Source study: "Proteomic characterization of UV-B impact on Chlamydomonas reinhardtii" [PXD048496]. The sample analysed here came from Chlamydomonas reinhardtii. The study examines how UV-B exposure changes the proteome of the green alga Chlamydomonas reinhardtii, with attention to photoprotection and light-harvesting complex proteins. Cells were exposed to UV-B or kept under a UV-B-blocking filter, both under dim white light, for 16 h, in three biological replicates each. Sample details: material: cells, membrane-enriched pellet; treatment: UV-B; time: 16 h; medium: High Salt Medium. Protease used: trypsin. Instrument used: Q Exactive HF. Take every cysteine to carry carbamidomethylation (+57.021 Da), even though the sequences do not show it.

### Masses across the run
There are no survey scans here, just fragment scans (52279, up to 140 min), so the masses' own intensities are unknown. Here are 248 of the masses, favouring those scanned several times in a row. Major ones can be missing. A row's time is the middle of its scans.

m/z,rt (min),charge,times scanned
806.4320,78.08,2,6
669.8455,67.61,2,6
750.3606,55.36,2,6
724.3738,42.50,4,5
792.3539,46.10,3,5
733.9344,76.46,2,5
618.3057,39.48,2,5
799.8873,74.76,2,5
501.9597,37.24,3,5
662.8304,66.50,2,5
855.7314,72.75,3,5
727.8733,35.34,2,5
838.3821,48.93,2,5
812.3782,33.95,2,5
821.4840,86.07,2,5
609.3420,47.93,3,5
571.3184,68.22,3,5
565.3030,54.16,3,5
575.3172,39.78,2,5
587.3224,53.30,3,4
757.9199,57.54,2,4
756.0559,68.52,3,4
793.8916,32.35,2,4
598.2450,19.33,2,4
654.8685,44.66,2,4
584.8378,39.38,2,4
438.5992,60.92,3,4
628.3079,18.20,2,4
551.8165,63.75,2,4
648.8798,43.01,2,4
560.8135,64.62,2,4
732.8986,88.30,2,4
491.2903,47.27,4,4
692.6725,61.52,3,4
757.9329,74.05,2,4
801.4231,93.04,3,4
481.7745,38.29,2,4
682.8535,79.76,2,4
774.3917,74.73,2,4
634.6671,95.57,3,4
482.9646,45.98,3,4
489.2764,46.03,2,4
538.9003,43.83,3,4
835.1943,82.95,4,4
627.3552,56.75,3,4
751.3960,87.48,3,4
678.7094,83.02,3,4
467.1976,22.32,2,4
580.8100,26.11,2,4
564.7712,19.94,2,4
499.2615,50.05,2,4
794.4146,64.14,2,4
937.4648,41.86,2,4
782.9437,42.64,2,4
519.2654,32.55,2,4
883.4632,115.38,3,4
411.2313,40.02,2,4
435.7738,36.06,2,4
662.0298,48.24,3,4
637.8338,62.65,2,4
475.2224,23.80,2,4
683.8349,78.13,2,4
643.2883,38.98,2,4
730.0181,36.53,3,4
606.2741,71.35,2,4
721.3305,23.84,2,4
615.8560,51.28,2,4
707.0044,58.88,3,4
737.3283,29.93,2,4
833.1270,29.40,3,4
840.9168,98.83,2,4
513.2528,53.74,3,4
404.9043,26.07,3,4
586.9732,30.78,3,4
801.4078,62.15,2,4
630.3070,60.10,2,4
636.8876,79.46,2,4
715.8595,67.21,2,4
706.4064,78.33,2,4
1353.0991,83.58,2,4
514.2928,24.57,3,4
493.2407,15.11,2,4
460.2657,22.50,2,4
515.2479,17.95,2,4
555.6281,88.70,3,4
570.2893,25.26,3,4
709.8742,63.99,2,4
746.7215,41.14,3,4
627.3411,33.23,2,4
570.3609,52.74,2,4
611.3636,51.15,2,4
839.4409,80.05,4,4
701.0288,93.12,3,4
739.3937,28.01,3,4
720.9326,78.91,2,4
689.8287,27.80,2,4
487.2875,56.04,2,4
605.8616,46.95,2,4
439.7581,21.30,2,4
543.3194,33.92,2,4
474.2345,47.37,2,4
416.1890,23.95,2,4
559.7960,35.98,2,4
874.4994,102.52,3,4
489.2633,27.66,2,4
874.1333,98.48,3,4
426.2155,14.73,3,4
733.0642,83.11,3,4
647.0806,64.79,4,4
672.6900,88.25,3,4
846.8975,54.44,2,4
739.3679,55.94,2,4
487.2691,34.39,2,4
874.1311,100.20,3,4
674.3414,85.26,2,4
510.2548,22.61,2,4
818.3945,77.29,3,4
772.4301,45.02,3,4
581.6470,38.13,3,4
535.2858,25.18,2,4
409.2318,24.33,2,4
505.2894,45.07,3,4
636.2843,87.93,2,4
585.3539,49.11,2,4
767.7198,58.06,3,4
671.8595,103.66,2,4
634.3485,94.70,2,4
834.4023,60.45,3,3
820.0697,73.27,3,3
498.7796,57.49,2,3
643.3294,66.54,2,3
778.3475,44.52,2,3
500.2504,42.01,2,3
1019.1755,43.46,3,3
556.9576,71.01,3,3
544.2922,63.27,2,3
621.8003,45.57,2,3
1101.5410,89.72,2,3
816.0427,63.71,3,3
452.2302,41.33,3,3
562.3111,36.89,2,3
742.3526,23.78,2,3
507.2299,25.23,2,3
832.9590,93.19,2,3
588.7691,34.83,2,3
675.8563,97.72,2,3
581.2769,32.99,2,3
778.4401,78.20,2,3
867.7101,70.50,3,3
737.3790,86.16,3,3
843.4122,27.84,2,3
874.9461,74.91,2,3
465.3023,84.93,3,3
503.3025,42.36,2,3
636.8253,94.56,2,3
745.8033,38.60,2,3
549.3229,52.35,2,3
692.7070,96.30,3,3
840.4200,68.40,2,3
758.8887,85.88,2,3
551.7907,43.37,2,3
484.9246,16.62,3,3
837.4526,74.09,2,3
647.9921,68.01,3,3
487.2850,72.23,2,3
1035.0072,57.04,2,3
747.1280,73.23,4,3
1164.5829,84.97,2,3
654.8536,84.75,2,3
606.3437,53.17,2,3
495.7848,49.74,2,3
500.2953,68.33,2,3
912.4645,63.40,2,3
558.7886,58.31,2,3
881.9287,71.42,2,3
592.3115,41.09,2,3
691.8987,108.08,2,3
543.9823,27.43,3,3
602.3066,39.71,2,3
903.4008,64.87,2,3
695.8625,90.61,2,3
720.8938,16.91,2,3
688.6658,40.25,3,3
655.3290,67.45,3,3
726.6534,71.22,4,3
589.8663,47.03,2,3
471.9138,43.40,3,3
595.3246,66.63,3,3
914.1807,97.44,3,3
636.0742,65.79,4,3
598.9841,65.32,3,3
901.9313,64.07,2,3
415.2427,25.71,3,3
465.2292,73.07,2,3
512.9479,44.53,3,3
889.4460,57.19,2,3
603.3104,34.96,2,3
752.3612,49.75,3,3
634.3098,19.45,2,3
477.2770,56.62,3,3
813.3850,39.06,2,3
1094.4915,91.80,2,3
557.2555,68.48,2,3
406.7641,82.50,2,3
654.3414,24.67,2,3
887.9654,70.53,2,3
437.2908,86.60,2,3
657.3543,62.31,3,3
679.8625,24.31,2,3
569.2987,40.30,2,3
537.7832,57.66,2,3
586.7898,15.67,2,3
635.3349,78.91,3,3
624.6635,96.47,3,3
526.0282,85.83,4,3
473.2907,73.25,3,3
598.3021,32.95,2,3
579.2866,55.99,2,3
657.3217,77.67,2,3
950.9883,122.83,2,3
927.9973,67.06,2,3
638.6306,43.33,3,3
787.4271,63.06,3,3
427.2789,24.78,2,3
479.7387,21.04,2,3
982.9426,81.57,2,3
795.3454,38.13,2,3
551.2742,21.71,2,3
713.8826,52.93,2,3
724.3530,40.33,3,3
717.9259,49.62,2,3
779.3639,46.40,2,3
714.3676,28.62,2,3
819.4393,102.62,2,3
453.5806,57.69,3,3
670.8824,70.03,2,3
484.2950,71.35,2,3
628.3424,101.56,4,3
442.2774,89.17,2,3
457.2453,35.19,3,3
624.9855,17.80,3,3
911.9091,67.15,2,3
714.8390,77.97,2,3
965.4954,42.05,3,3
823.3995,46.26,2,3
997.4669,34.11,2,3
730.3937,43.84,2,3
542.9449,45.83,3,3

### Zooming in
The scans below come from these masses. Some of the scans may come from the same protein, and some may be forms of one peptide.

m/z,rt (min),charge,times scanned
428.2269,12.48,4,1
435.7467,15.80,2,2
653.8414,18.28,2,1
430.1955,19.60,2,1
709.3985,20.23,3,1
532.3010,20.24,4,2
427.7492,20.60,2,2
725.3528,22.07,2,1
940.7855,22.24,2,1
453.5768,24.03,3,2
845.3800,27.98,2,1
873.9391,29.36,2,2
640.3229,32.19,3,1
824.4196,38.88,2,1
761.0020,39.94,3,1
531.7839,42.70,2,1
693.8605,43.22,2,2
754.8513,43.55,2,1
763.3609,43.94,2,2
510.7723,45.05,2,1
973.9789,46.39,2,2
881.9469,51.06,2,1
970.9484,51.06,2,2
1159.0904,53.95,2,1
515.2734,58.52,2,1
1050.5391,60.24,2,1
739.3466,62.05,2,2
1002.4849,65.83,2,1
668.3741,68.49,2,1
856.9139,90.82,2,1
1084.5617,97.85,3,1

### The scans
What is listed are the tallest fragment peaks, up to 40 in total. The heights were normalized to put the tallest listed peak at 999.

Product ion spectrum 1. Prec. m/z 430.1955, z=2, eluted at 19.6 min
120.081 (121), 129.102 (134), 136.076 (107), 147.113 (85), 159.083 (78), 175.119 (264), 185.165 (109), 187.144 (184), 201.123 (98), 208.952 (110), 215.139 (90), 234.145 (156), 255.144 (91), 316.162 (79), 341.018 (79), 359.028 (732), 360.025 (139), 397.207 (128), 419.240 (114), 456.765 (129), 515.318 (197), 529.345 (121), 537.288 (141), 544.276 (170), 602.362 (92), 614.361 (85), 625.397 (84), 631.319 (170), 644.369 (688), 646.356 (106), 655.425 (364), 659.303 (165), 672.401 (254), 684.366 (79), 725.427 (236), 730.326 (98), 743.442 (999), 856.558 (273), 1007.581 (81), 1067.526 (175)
Peak annotations: 120.08 = imm. F, 129.10 = y1-H2O, 136.08 = imm. Y, 147.11 = y1, 234.15 = y2, 397.21 = y3, 544.28 = y4, 659.30 = y5
Call: (+42.01)-SADFYSK
Conf.: probable

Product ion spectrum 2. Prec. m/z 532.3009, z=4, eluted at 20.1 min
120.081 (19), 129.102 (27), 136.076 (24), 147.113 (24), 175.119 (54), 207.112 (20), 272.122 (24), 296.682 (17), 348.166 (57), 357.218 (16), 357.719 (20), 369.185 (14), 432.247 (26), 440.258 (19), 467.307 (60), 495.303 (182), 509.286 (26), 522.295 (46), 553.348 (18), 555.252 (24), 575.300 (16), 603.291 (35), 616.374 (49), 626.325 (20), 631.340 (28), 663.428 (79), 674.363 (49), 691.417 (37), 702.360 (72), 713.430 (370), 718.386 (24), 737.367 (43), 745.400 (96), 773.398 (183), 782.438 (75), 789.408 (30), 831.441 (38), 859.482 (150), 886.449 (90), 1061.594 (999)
Peak annotations: 129.10 = y1-H2O, 147.11 = y1, 296.68 = b6++, 440.26 = y4, 467.31 = a5, 495.30 = b5, 553.35 = y5, 663.43 = a7, 691.42 = b7, 718.39 = y14++, 782.44 = y7
Call: AGRPIPVPGSGQQVTQLGHVK
Conf.: probable

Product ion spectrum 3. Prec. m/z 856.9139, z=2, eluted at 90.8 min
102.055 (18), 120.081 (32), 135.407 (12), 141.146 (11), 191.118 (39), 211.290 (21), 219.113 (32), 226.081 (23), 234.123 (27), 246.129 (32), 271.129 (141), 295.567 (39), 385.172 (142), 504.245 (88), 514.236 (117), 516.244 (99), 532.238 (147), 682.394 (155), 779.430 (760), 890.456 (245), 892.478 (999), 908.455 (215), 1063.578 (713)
Peak annotations: 102.06 = imm. E, 120.08 = imm. F, 271.13 = b2, 385.17 = b3, 504.25 = a4, 514.24 = b4-H2O, 532.24 = b4, 779.43 = y7, 890.46 = y8-H2O
Call: (+27.99)-LENFCIEPTSFTVK
Conf.: possible

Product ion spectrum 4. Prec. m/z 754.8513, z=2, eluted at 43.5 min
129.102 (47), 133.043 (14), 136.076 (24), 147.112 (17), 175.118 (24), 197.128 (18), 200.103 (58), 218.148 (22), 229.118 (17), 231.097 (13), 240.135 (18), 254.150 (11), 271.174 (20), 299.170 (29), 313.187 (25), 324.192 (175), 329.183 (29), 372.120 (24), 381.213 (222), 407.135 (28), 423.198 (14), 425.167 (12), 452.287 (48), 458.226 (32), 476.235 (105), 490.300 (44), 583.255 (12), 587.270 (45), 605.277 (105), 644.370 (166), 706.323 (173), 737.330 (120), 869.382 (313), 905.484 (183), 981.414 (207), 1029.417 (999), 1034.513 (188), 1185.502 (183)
Peak annotations: 129.10 = y1-H2O, 133.04 = imm. C(cam), 136.08 = imm. Y, 147.11 = y1, 197.13 = a2, 218.15 = y2, 231.10 = TE internal, 324.19 = b3, 329.18 = y3-H2O, 381.21 = b4, 458.23 = y4-H2O, 476.24 = y4, 587.27 = y5-H2O, 605.28 = y5, 706.32 = y6, 869.38 = y7, 1029.42 = y8, 1185.50 = y10
Call: (-17.03)-QLVGVCYTEEEAK
Conf.: confident

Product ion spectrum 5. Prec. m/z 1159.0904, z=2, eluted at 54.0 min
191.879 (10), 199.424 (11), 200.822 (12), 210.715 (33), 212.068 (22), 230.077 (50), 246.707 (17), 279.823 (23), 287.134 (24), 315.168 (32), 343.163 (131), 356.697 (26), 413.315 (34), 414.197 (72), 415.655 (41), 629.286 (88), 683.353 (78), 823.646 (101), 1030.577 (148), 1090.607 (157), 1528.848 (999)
Peak annotations: 212.07 = b3-H2O, 230.08 = b3, 287.13 = ANT internal, 315.17 = a4, 343.16 = b4, 414.20 = b5, 629.29 = b7, 1090.61 = y10, 1528.85 = y14
Call: (+27.99)-GSGIANTCPVLESGTTNLKELK
Conf.: possible

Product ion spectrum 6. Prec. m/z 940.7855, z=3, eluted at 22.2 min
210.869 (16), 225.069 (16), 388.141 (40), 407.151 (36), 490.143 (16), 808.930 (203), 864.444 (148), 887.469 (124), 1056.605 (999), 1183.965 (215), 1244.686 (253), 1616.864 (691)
Peak annotations: 808.93 = y15++, 864.44 = y16-NH3++, 1056.61 = y9, 1244.69 = y11, 1616.86 = y15
Call: SGNEQQTTTEQPSTSSTPSVEKDILR
Conf.: possible

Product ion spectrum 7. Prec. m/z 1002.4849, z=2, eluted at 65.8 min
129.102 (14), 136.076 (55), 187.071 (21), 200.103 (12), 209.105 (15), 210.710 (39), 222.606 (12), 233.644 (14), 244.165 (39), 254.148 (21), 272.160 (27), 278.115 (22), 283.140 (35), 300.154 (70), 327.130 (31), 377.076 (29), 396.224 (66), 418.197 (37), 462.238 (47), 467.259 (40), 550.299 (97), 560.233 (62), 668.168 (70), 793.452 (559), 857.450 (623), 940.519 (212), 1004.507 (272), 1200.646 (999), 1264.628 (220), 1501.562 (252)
Peak annotations: 129.10 = y1-H2O, 136.08 = imm. Y, 187.07 = b2, 244.17 = y2, 272.16 = a3, 283.14 = PGGA internal, 300.15 = b3, 396.22 = PGGAI internal, 462.24 = y4, 467.26 = PGGAIA internal, 793.45 = y9-CH4SO, 857.45 = y9, 940.52 = y10-CH4SO, 1004.51 = y10, 1264.63 = y12
Call: EGLYYNPYFPGGAIAM(+15.99)PK
Conf.: probable

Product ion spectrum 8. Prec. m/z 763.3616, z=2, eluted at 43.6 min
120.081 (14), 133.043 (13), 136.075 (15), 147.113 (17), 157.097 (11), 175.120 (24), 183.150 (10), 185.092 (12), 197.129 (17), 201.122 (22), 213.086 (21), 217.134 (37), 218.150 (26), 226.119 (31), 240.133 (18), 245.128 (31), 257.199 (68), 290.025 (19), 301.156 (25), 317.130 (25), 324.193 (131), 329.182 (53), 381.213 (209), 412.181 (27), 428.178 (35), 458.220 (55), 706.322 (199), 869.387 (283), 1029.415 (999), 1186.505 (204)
Relative to scan 4, this peptide measures about 17.02 Da heavier. The peaks in common include scan 4's y1, y2, y6, y7 and y8.
Peak annotations: 133.04 = imm. C(cam), 136.08 = imm. Y, 147.11 = y1, 157.10 = VG internal, 201.12 = y2-NH3, 218.15 = y2, 324.19 = b3-NH3, 329.18 = y3-H2O, 381.21 = b4-NH3, 458.22 = y4-H2O, 706.32 = y6, 869.39 = y7, 1029.42 = y8
Call: QLVGVCYTEEEAK
Conf.: probable

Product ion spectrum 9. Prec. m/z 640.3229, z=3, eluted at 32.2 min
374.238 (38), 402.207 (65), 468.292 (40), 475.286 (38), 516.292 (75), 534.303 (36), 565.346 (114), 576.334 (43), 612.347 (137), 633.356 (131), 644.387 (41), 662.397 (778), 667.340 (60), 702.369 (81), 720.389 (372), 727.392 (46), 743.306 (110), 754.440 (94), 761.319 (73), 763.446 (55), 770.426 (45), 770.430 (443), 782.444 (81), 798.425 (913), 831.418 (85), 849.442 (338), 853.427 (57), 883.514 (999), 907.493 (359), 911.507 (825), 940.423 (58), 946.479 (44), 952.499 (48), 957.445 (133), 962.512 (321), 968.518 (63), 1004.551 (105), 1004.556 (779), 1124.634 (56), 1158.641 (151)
Peak annotations: 374.24 = y3, 475.29 = y4, 576.33 = y5, 633.36 = y6, 702.37 = y7-H2O, 720.39 = y7, 743.31 = b8-H2O, 761.32 = b8, 831.42 = y8-H2O, 849.44 = y8, 940.42 = b10-NH3, 957.45 = b10, 962.51 = y9, 1158.64 = y11
Call: GSGIANTCPVLESGTTNLK
Conf.: probable
Likely interfering peptide: ASSRPLWLPGSTPPAHLK, 3+, precursor 639.02. Ions: 402.21 = b4, 468.29 = y4, 565.35 = y5, 612.35 = b6, 662.40 = y6, 763.45 = y7, 798.43 = b7, 907.49 = y9, 911.51 = b8, 1004.55 = y10

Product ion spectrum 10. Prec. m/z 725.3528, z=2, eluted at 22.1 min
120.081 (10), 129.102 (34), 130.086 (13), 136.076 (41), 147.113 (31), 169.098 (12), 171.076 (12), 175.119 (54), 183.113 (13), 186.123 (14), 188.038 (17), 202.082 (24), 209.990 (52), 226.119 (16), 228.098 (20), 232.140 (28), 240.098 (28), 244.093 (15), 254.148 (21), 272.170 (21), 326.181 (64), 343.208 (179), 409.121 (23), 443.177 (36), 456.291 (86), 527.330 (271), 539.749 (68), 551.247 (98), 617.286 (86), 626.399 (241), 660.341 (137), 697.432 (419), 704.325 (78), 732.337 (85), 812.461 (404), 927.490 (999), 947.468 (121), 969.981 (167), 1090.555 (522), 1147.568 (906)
Peak annotations: 136.08 = imm. Y, 169.10 = PA internal, 175.12 = y1, 202.08 = b3, 326.18 = y3-NH3, 343.21 = y3, 456.29 = y4, 527.33 = y5, 626.40 = y6, 697.43 = y7, 812.46 = y8, 927.49 = y9, 1090.56 = y10, 1147.57 = y11
Call: GGSTGYDN(+0.98)AVALPAR
Conf.: confident

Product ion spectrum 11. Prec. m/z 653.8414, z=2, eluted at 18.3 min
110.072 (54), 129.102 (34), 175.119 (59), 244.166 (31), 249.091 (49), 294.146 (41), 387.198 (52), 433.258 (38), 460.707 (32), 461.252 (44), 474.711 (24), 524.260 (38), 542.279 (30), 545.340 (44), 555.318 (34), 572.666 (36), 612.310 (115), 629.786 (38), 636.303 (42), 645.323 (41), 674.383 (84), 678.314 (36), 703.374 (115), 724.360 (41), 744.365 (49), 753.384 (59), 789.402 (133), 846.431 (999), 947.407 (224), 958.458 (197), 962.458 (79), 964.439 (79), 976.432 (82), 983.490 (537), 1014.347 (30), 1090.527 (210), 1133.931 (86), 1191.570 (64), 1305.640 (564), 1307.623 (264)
Peak annotations: 110.07 = imm. H, 175.12 = y1, 433.26 = a4, 461.25 = b4, 545.34 = y5, 645.32 = p-NH3++, 674.38 = y6, 846.43 = y8, 962.46 = b9, 983.49 = y9
Call: (-17.03)-QIVHGDETVVAR
Conf.: confident

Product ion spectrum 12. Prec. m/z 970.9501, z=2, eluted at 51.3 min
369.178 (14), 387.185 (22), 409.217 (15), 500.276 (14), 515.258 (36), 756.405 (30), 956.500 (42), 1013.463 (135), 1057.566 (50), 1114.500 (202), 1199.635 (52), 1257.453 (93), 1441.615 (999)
Peak annotations: 369.18 = b4-H2O, 387.19 = b4, 409.22 = y3, 1013.46 = y9, 1114.50 = y10, 1441.62 = y13
Call: VASEIPDDTPSSFADFSR
Conf.: probable

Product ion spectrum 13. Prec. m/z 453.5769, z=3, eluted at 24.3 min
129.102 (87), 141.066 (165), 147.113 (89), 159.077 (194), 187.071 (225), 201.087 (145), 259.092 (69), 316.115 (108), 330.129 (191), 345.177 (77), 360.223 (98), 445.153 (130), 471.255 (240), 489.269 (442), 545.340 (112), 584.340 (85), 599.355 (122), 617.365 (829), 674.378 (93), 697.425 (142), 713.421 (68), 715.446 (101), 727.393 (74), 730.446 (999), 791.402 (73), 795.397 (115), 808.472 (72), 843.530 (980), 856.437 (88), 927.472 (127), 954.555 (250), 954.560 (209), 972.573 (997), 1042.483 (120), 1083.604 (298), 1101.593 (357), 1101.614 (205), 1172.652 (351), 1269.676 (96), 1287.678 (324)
Peak annotations: 129.10 = y1-H2O, 147.11 = y1, 159.08 = a2, 187.07 = b2, 201.09 = AE internal, 259.09 = EE internal, 316.12 = DAE internal, 330.13 = AEE internal, 360.22 = y3, 445.15 = DAEE internal, 471.26 = y4-H2O, 489.27 = y4, 599.36 = y5-H2O, 617.37 = y5, 713.42 = y6-NH3, 730.45 = y6, 843.53 = y7, 954.56 = y8-H2O, 972.57 = y8, 1083.60 = y9-H2O, 1101.61 = y9, 1172.65 = y10, 1269.68 = y11-H2O, 1287.68 = y11
Call: ADAEELLKENVK
Conf.: confident

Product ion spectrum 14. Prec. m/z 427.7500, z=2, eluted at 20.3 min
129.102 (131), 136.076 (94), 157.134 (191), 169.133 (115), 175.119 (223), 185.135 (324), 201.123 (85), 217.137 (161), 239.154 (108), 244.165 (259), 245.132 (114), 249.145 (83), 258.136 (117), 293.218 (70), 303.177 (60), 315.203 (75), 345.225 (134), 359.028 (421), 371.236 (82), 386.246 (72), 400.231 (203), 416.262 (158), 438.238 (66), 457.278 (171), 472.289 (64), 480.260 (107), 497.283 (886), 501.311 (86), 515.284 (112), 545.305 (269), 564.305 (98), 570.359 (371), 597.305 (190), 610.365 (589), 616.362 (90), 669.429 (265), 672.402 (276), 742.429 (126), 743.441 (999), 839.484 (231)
Peak annotations: 175.12 = y1, 217.14 = a2, 245.13 = b2, 249.15 = y5++, 303.18 = y3, 400.23 = y4, 480.26 = y5-NH3, 497.28 = y5, 610.37 = y6
Call: LMLPPGAR
Conf.: confident

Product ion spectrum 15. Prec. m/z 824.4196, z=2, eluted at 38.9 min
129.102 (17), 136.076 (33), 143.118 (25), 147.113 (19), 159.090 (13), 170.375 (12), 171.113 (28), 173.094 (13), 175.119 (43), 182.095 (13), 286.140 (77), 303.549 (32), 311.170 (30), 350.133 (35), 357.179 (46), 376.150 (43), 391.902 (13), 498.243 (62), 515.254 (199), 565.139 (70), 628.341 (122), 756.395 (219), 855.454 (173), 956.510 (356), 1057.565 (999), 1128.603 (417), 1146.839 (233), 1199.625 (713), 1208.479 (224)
Peak annotations: 136.08 = imm. Y, 143.12 = a2, 171.11 = b2, 173.09 = AT internal, 175.12 = y1, 286.14 = b3, 350.13 = DYA internal, 515.25 = y5, 628.34 = y6, 756.40 = y7, 855.45 = y8, 956.51 = y9, 1057.57 = y10, 1128.60 = y11, 1199.63 = y12
Call: GIDYAATTVQLPGGER
Conf.: confident

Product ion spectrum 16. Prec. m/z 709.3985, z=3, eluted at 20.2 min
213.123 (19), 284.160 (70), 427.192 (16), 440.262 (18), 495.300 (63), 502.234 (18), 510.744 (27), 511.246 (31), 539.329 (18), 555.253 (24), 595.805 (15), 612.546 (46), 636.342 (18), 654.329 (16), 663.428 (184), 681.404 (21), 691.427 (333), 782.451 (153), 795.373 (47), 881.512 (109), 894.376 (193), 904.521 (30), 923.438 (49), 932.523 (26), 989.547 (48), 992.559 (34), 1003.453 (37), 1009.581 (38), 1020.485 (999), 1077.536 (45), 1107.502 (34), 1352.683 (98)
Same neutral mass as scan 2, at another charge and at about the same time. The peaks in common include scan 2's b5, b7, y4 and y7.
Peak annotations: 427.19 = PGSGQ internal, 440.26 = y4, 495.30 = b5, 555.25 = PGSGQQ internal, 663.43 = a7, 681.40 = y6, 691.43 = b7, 782.45 = y7, 881.51 = y8, 932.52 = b10, 989.55 = b11, 992.56 = y9-NH3, 1009.58 = y9
Call: AGRPIPVPGSGQQVTQLGHVK
Conf.: probable

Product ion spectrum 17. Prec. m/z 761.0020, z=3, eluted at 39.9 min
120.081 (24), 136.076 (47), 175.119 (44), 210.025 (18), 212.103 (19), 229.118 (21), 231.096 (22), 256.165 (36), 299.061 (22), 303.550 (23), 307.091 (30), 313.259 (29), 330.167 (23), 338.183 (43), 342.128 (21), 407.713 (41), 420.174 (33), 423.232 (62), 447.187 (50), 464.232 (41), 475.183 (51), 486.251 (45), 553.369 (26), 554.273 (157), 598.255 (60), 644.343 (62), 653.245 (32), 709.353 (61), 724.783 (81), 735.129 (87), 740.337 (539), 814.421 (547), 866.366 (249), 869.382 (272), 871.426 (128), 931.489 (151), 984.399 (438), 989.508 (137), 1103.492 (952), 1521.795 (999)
Peak annotations: 120.08 = imm. F, 175.12 = y1, 256.17 = b3, 330.17 = TEV internal, 423.23 = y3, 554.27 = y4, 598.26 = y10++, 740.34 = y6, 869.38 = y7, 984.40 = y8
Call: ALAAETEVEDGPNDEGEMFTR
Conf.: probable

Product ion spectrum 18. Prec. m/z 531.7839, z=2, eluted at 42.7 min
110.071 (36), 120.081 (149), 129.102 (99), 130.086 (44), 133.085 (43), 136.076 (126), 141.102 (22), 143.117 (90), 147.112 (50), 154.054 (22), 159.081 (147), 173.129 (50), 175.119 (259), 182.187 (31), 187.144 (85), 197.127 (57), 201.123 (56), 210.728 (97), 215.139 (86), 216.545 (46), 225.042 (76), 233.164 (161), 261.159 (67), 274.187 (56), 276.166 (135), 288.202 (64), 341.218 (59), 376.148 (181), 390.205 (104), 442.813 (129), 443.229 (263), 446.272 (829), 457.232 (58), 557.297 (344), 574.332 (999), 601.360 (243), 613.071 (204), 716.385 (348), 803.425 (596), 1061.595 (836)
Peak annotations: 136.08 = imm. Y, 175.12 = y1, 276.17 = y2, 376.15 = b3, 446.27 = y4, 557.30 = y5-NH3, 574.33 = y5
Call: (-17.03)-QYTIQGLTR
Conf.: confident

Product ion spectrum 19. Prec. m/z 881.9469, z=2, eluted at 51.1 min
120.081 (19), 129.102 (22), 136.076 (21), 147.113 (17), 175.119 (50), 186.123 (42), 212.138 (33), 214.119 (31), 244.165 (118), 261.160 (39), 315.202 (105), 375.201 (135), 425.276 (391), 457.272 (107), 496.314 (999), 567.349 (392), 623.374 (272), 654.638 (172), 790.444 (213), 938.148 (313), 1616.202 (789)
Peak annotations: no ion series assigned
Call: not identified

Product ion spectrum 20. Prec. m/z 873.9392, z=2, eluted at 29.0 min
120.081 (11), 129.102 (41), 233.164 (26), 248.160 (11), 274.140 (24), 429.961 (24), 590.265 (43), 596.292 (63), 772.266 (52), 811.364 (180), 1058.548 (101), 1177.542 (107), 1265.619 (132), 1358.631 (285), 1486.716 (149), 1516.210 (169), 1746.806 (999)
Peak annotations: 120.08 = imm. F, 129.10 = y1-H2O, 233.16 = a2, 248.16 = y2, 596.29 = y5, 1265.62 = b10, 1358.63 = y11, 1486.72 = y12
Call: FIKDDYLQQNSFTK
Conf.: probable

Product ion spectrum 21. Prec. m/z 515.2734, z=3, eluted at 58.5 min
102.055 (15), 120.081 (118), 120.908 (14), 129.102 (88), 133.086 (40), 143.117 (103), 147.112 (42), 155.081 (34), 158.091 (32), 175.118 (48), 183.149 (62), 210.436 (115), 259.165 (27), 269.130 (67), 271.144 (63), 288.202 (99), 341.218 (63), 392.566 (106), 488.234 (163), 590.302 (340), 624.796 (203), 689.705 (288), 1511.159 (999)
Peak annotations: no ion series assigned
Call: not identified

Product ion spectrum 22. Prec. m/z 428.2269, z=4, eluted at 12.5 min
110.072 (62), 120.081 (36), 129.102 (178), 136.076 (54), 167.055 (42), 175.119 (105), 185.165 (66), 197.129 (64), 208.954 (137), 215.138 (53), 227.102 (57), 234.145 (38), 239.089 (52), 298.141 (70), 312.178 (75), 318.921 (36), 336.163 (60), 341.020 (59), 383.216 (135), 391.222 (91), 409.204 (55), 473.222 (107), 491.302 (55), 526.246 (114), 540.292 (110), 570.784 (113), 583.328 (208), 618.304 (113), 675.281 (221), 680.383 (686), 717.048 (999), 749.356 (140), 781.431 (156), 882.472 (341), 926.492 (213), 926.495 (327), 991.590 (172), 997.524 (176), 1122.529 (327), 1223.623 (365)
Peak annotations: 110.07 = imm. H, 175.12 = y1, 185.17 = a2, 383.22 = y3, 391.22 = y7++, 583.33 = y5, 680.38 = y6, 749.36 = y14++, 781.43 = y7, 882.47 = y8, 1223.62 = y11-NH3
Call: VLEAGDDKTTPSLHAR
Conf.: probable

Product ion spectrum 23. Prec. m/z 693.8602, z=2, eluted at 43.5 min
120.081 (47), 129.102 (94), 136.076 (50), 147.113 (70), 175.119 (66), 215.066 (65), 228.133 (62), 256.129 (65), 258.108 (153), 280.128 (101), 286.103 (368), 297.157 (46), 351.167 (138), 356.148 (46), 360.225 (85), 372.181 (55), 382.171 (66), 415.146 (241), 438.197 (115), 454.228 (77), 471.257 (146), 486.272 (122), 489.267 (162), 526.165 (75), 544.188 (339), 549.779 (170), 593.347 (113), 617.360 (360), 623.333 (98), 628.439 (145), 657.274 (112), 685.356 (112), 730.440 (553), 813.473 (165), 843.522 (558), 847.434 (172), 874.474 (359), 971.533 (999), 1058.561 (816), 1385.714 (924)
Relative to scan 13, the neutral mass is about 28.00 Da heavier. Shared peaks include scan 13's y1, y3, y4, y5, y6 and y7. Shifted by that mass: scan 13's b2 to 215.07.
Peak annotations: 129.10 = y1-H2O, 147.11 = y1, 215.07 = b2, 258.11 = a3, 286.10 = b3, 360.23 = y3, 415.15 = b4, 471.26 = y4-H2O, 489.27 = y4, 544.19 = b5, 617.36 = y5, 657.27 = b6, 730.44 = y6, 843.52 = y7
Call: (+27.99)-ADAEELLKENVK
Conf.: probable

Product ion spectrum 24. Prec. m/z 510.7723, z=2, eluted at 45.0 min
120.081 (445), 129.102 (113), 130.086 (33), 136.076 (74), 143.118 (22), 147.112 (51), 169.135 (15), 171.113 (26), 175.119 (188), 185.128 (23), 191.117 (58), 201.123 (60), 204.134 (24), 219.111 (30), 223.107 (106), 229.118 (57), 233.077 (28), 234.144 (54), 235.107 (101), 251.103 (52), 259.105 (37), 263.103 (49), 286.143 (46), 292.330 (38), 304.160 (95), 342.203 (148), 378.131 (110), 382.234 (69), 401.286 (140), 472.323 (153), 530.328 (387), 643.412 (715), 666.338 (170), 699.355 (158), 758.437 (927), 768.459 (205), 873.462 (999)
Peak annotations: 120.08 = imm. F, 175.12 = y1, 201.12 = DI-CO internal, 229.12 = DI internal, 235.11 = a2, 263.10 = b2, 378.13 = b3, 401.29 = y3, 530.33 = y4, 643.41 = y5, 758.44 = y6, 873.46 = y7
Call: FDDIEILR
Conf.: confident

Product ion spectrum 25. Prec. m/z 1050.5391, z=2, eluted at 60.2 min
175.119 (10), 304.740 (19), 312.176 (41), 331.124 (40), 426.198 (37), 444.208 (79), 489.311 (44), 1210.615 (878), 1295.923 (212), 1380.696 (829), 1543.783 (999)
Peak annotations: 175.12 = y1, 312.18 = y2, 331.12 = ENS internal, 426.20 = b5-H2O, 444.21 = b5, 1210.62 = y10, 1543.78 = y13
Call: ITGGDIYGIVNENSLIEHR
Conf.: probable

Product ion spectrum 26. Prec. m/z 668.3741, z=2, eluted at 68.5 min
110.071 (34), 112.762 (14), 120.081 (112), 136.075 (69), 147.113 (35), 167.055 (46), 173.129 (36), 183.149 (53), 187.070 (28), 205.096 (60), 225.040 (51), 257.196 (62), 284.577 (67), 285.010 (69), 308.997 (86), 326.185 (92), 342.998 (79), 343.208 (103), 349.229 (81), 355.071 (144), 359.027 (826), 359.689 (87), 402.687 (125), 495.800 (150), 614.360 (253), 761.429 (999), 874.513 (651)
Peak annotations: 120.08 = imm. F, 205.10 = b2, 326.19 = y3-NH3, 343.21 = y3, 614.36 = y6, 761.43 = y7, 874.51 = y8
Call: GFGTVIFGTIPAR
Conf.: probable

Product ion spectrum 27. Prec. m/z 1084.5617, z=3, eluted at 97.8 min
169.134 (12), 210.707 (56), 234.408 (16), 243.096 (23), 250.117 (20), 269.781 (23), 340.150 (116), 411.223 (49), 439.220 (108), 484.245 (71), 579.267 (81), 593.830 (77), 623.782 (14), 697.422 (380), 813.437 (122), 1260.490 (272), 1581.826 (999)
Peak annotations: 243.10 = b2, 340.15 = b3, 411.22 = a4, 439.22 = b4, 579.27 = b6-H2O, 697.42 = y6, 1581.83 = y15
Call: (+27.99)-VDPVTGEIAGVFESIQPSDTDLGAKPPKDIK
Conf.: possible

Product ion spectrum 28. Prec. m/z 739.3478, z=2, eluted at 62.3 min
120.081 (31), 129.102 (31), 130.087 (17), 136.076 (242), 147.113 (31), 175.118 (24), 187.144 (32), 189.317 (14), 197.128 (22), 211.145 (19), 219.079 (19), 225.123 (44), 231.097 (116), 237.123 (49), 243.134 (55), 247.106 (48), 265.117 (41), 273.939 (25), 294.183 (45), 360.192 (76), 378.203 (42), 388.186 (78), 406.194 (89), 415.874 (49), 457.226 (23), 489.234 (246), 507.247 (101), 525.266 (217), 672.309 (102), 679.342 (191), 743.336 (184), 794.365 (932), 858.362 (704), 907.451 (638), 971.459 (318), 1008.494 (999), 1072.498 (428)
Peak annotations: 120.08 = imm. F, 129.10 = y1-H2O, 130.09 = y1-NH3, 136.08 = imm. Y, 147.11 = y1, 219.08 = AM(+15.99) internal, 225.12 = b2-H2O, 237.12 = TY-CO internal, 243.13 = b2, 247.11 = TY-H2O internal, 265.12 = TY internal, 294.18 = y2, 378.20 = a3, 388.19 = b3-H2O, 406.19 = b3, 489.23 = b4-H2O, 507.25 = b4, 525.27 = y5, 672.31 = y6, 679.34 = y7-CH4SO, 743.34 = y7, 794.37 = y8-CH4SO, 858.36 = y8, 907.45 = y9-CH4SO, 971.46 = y9, 1008.49 = y10-CH4SO, 1072.50 = y10
Call: (+27.99)-LTYTLDAM(+15.99)SGSFK
Conf.: probable

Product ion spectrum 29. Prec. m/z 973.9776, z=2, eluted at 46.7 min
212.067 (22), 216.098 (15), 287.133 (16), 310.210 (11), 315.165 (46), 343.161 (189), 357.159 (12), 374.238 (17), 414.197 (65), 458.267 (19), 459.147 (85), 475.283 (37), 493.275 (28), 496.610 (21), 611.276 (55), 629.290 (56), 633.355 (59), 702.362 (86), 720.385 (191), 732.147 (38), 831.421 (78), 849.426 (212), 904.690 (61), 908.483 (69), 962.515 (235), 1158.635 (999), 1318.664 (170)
Compared with scan 9, this peptide measures about 27.99 Da heavier. The peaks in common include scan 9's y3, y4, y6, y7, y8, y9 and y11.
Peak annotations: 212.07 = b3-H2O, 216.10 = NT internal, 287.13 = ANT internal, 310.21 = PVL internal, 315.17 = a4, 343.16 = b4, 357.16 = CPV internal, 374.24 = y3, 414.20 = b5, 475.28 = y4, 611.28 = b7-H2O, 629.29 = b7, 633.36 = y6, 720.39 = y7, 831.42 = y8-H2O, 849.43 = y8, 962.52 = y9, 1158.64 = y11, 1318.66 = y12
Call: (+27.99)-GSGIANTCPVLESGTTNLK
Conf.: probable

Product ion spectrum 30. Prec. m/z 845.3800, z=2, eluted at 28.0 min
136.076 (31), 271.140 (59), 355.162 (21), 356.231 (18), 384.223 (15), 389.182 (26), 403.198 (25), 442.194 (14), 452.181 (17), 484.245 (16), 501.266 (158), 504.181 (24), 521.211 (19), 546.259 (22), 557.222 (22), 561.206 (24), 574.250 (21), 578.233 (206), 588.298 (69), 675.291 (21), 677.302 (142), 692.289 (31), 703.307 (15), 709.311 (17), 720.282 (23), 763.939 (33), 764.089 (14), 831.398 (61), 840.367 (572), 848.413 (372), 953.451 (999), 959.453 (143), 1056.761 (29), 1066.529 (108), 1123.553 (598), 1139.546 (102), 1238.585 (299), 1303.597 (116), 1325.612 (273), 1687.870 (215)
Peak annotations: 136.08 = imm. Y, 452.18 = b4, 504.18 = y4-NH3, 521.21 = y4, 561.21 = y5-NH3, 578.23 = y5, 677.30 = y6, 720.28 = b7-NH3, 840.37 = y7, 953.45 = y8, 1066.53 = y9, 1123.55 = y10, 1238.59 = y11, 1325.61 = y12
Call: YSNSDGIIYVGCGER
Conf.: confident

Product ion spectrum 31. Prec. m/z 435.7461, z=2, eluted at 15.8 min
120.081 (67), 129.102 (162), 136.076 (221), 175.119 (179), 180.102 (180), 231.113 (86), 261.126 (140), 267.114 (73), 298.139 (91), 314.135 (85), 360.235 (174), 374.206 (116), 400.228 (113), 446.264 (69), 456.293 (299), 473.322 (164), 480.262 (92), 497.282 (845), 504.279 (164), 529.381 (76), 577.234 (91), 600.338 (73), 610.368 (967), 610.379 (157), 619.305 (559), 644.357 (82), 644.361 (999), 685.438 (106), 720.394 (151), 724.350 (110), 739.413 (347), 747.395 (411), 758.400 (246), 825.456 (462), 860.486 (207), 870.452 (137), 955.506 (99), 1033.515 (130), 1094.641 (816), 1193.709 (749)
Relative to scan 14, this peptide measures about 15.99 Da heavier. Recurring here: that scan's y1, y4, y5 and y6. Moved by the same mass: scan 14's b2 to 261.13.
Peak annotations: 175.12 = y1, 261.13 = b2, 374.21 = b3, 400.23 = y4, 480.26 = y5-NH3, 497.28 = y5, 610.37 = y6
Call: LM(+15.99)LPPGAR
Conf.: confident

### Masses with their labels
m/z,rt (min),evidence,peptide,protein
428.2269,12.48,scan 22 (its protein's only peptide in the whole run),VLEAGDDKTTPSLHAR,peptidylprolyl isomerase (A0A2K3E1B6) (rests on one peptide)
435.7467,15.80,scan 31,LM(+15.99)LPPGAR,H(+)-transporting two-sector ATPase (A8I164)
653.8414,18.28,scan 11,(-17.03)-QIVHGDETVVAR,Mitochondrial carrier protein (A0A2K3E177)
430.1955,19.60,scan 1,(+42.01)-SADFYSK,H(+)-transporting two-sector ATPase (A8I164)
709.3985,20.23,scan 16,AGRPIPVPGSGQQVTQLGHVK,Rap38
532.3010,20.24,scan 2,AGRPIPVPGSGQQVTQLGHVK,Rap38
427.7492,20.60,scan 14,LMLPPGAR,H(+)-transporting two-sector ATPase (A8I164)
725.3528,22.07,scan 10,GGSTGYDN(+0.98)AVALPAR,PSBO
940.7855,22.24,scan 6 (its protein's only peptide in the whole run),SGNEQQTTTEQPSTSSTPSVEKDILR (uncertain),"Uncharacterized protein (A0A2K3DV90), if the peptide is right (rests on one peptide)"
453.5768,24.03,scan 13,ADAEELLKENVK,PSBO
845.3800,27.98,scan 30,YSNSDGIIYVGCGER,H(+)-transporting two-sector ATPase (A8I164)
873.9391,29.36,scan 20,FIKDDYLQQNSFTK,H(+)-transporting two-sector ATPase (A8I164)
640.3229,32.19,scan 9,GSGIANTCPVLESGTTNLK,PSBO
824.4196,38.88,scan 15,GIDYAATTVQLPGGER,PSBO
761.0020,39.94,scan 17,ALAAETEVEDGPNDEGEMFTR,cyc1
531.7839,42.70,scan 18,(-17.03)-QYTIQGLTR,Uncharacterized protein (A8JBB0)
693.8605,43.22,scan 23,(+27.99)-ADAEELLKENVK,PSBO
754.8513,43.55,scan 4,(-17.03)-QLVGVCYTEEEAK,cyc1
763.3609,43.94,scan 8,QLVGVCYTEEEAK,cyc1
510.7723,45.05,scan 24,FDDIEILR,Uncharacterized protein (A8JBB0)
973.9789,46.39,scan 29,(+27.99)-GSGIANTCPVLESGTTNLK,PSBO
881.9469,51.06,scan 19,no label,-
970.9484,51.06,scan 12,VASEIPDDTPSSFADFSR,Rap38
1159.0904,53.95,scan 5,(+27.99)-GSGIANTCPVLESGTTNLKELK (only a guess),"PSBO, if the peptide is right"
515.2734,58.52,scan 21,no label,-
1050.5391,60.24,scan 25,ITGGDIYGIVNENSLIEHR,H(+)-transporting two-sector ATPase (A8I164)
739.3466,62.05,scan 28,(+27.99)-LTYTLDAM(+15.99)SGSFK,PSBO
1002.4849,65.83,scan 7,EGLYYNPYFPGGAIAM(+15.99)PK,cyc1
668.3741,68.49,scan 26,GFGTVIFGTIPAR,Mitochondrial carrier protein (A0A2K3E177)
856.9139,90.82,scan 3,(+27.99)-LENFCIEPTSFTVK (only a guess),"PSBO, if the peptide is right"
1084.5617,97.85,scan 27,(+27.99)-VDPVTGEIAGVFESIQPSDTDLGAKPPKDIK (only a guess),"PSBO, if the peptide is right"

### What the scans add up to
- Scans 1, 14, 20, 25, 30 and 31: 5 peptides of H(+)-transporting two-sector ATPase (CHLRE_10g461050v5, A8I164). These scans cover residues 2-8, 140-166, 259-273 and 508-521 of its 616 residues.
- Scans 2, 12 and 16: 2 peptides of 38 kDa ribosome-associated protein (Rap38, Q6Y682). These scans cover residues 95-112 and 237-257 of its 401 residues.
- Scans 4, 7, 8 and 17: 3 peptides of Cytochrome c1 (cyc1, Q9FQ96). These scans cover residues 123-156 and 218-235 of its 314 residues.
- Scans 9, 10, 13, 15, 23, 28 and 29: 5 peptides of Oxygen-evolving enhancer protein 1, chloroplastic (PSBO, P12853). These scans cover residues 67-85, 128-140, 154-169 and 209-235 of its 291 residues. Scans 3, 5 and 27 may belong here too.
- Scans 11 and 26: 2 peptides of Mitochondrial carrier protein (CHLRE_02g092050v5, A0A2K3E177). These scans cover residues 32-44 and 102-113 of its 368 residues.
- Scans 18 and 24: 2 peptides of Uncharacterized protein (CHLRE_16g685573v5, A8JBB0). These scans cover residues 377-384 and 392-400 of its 403 residues.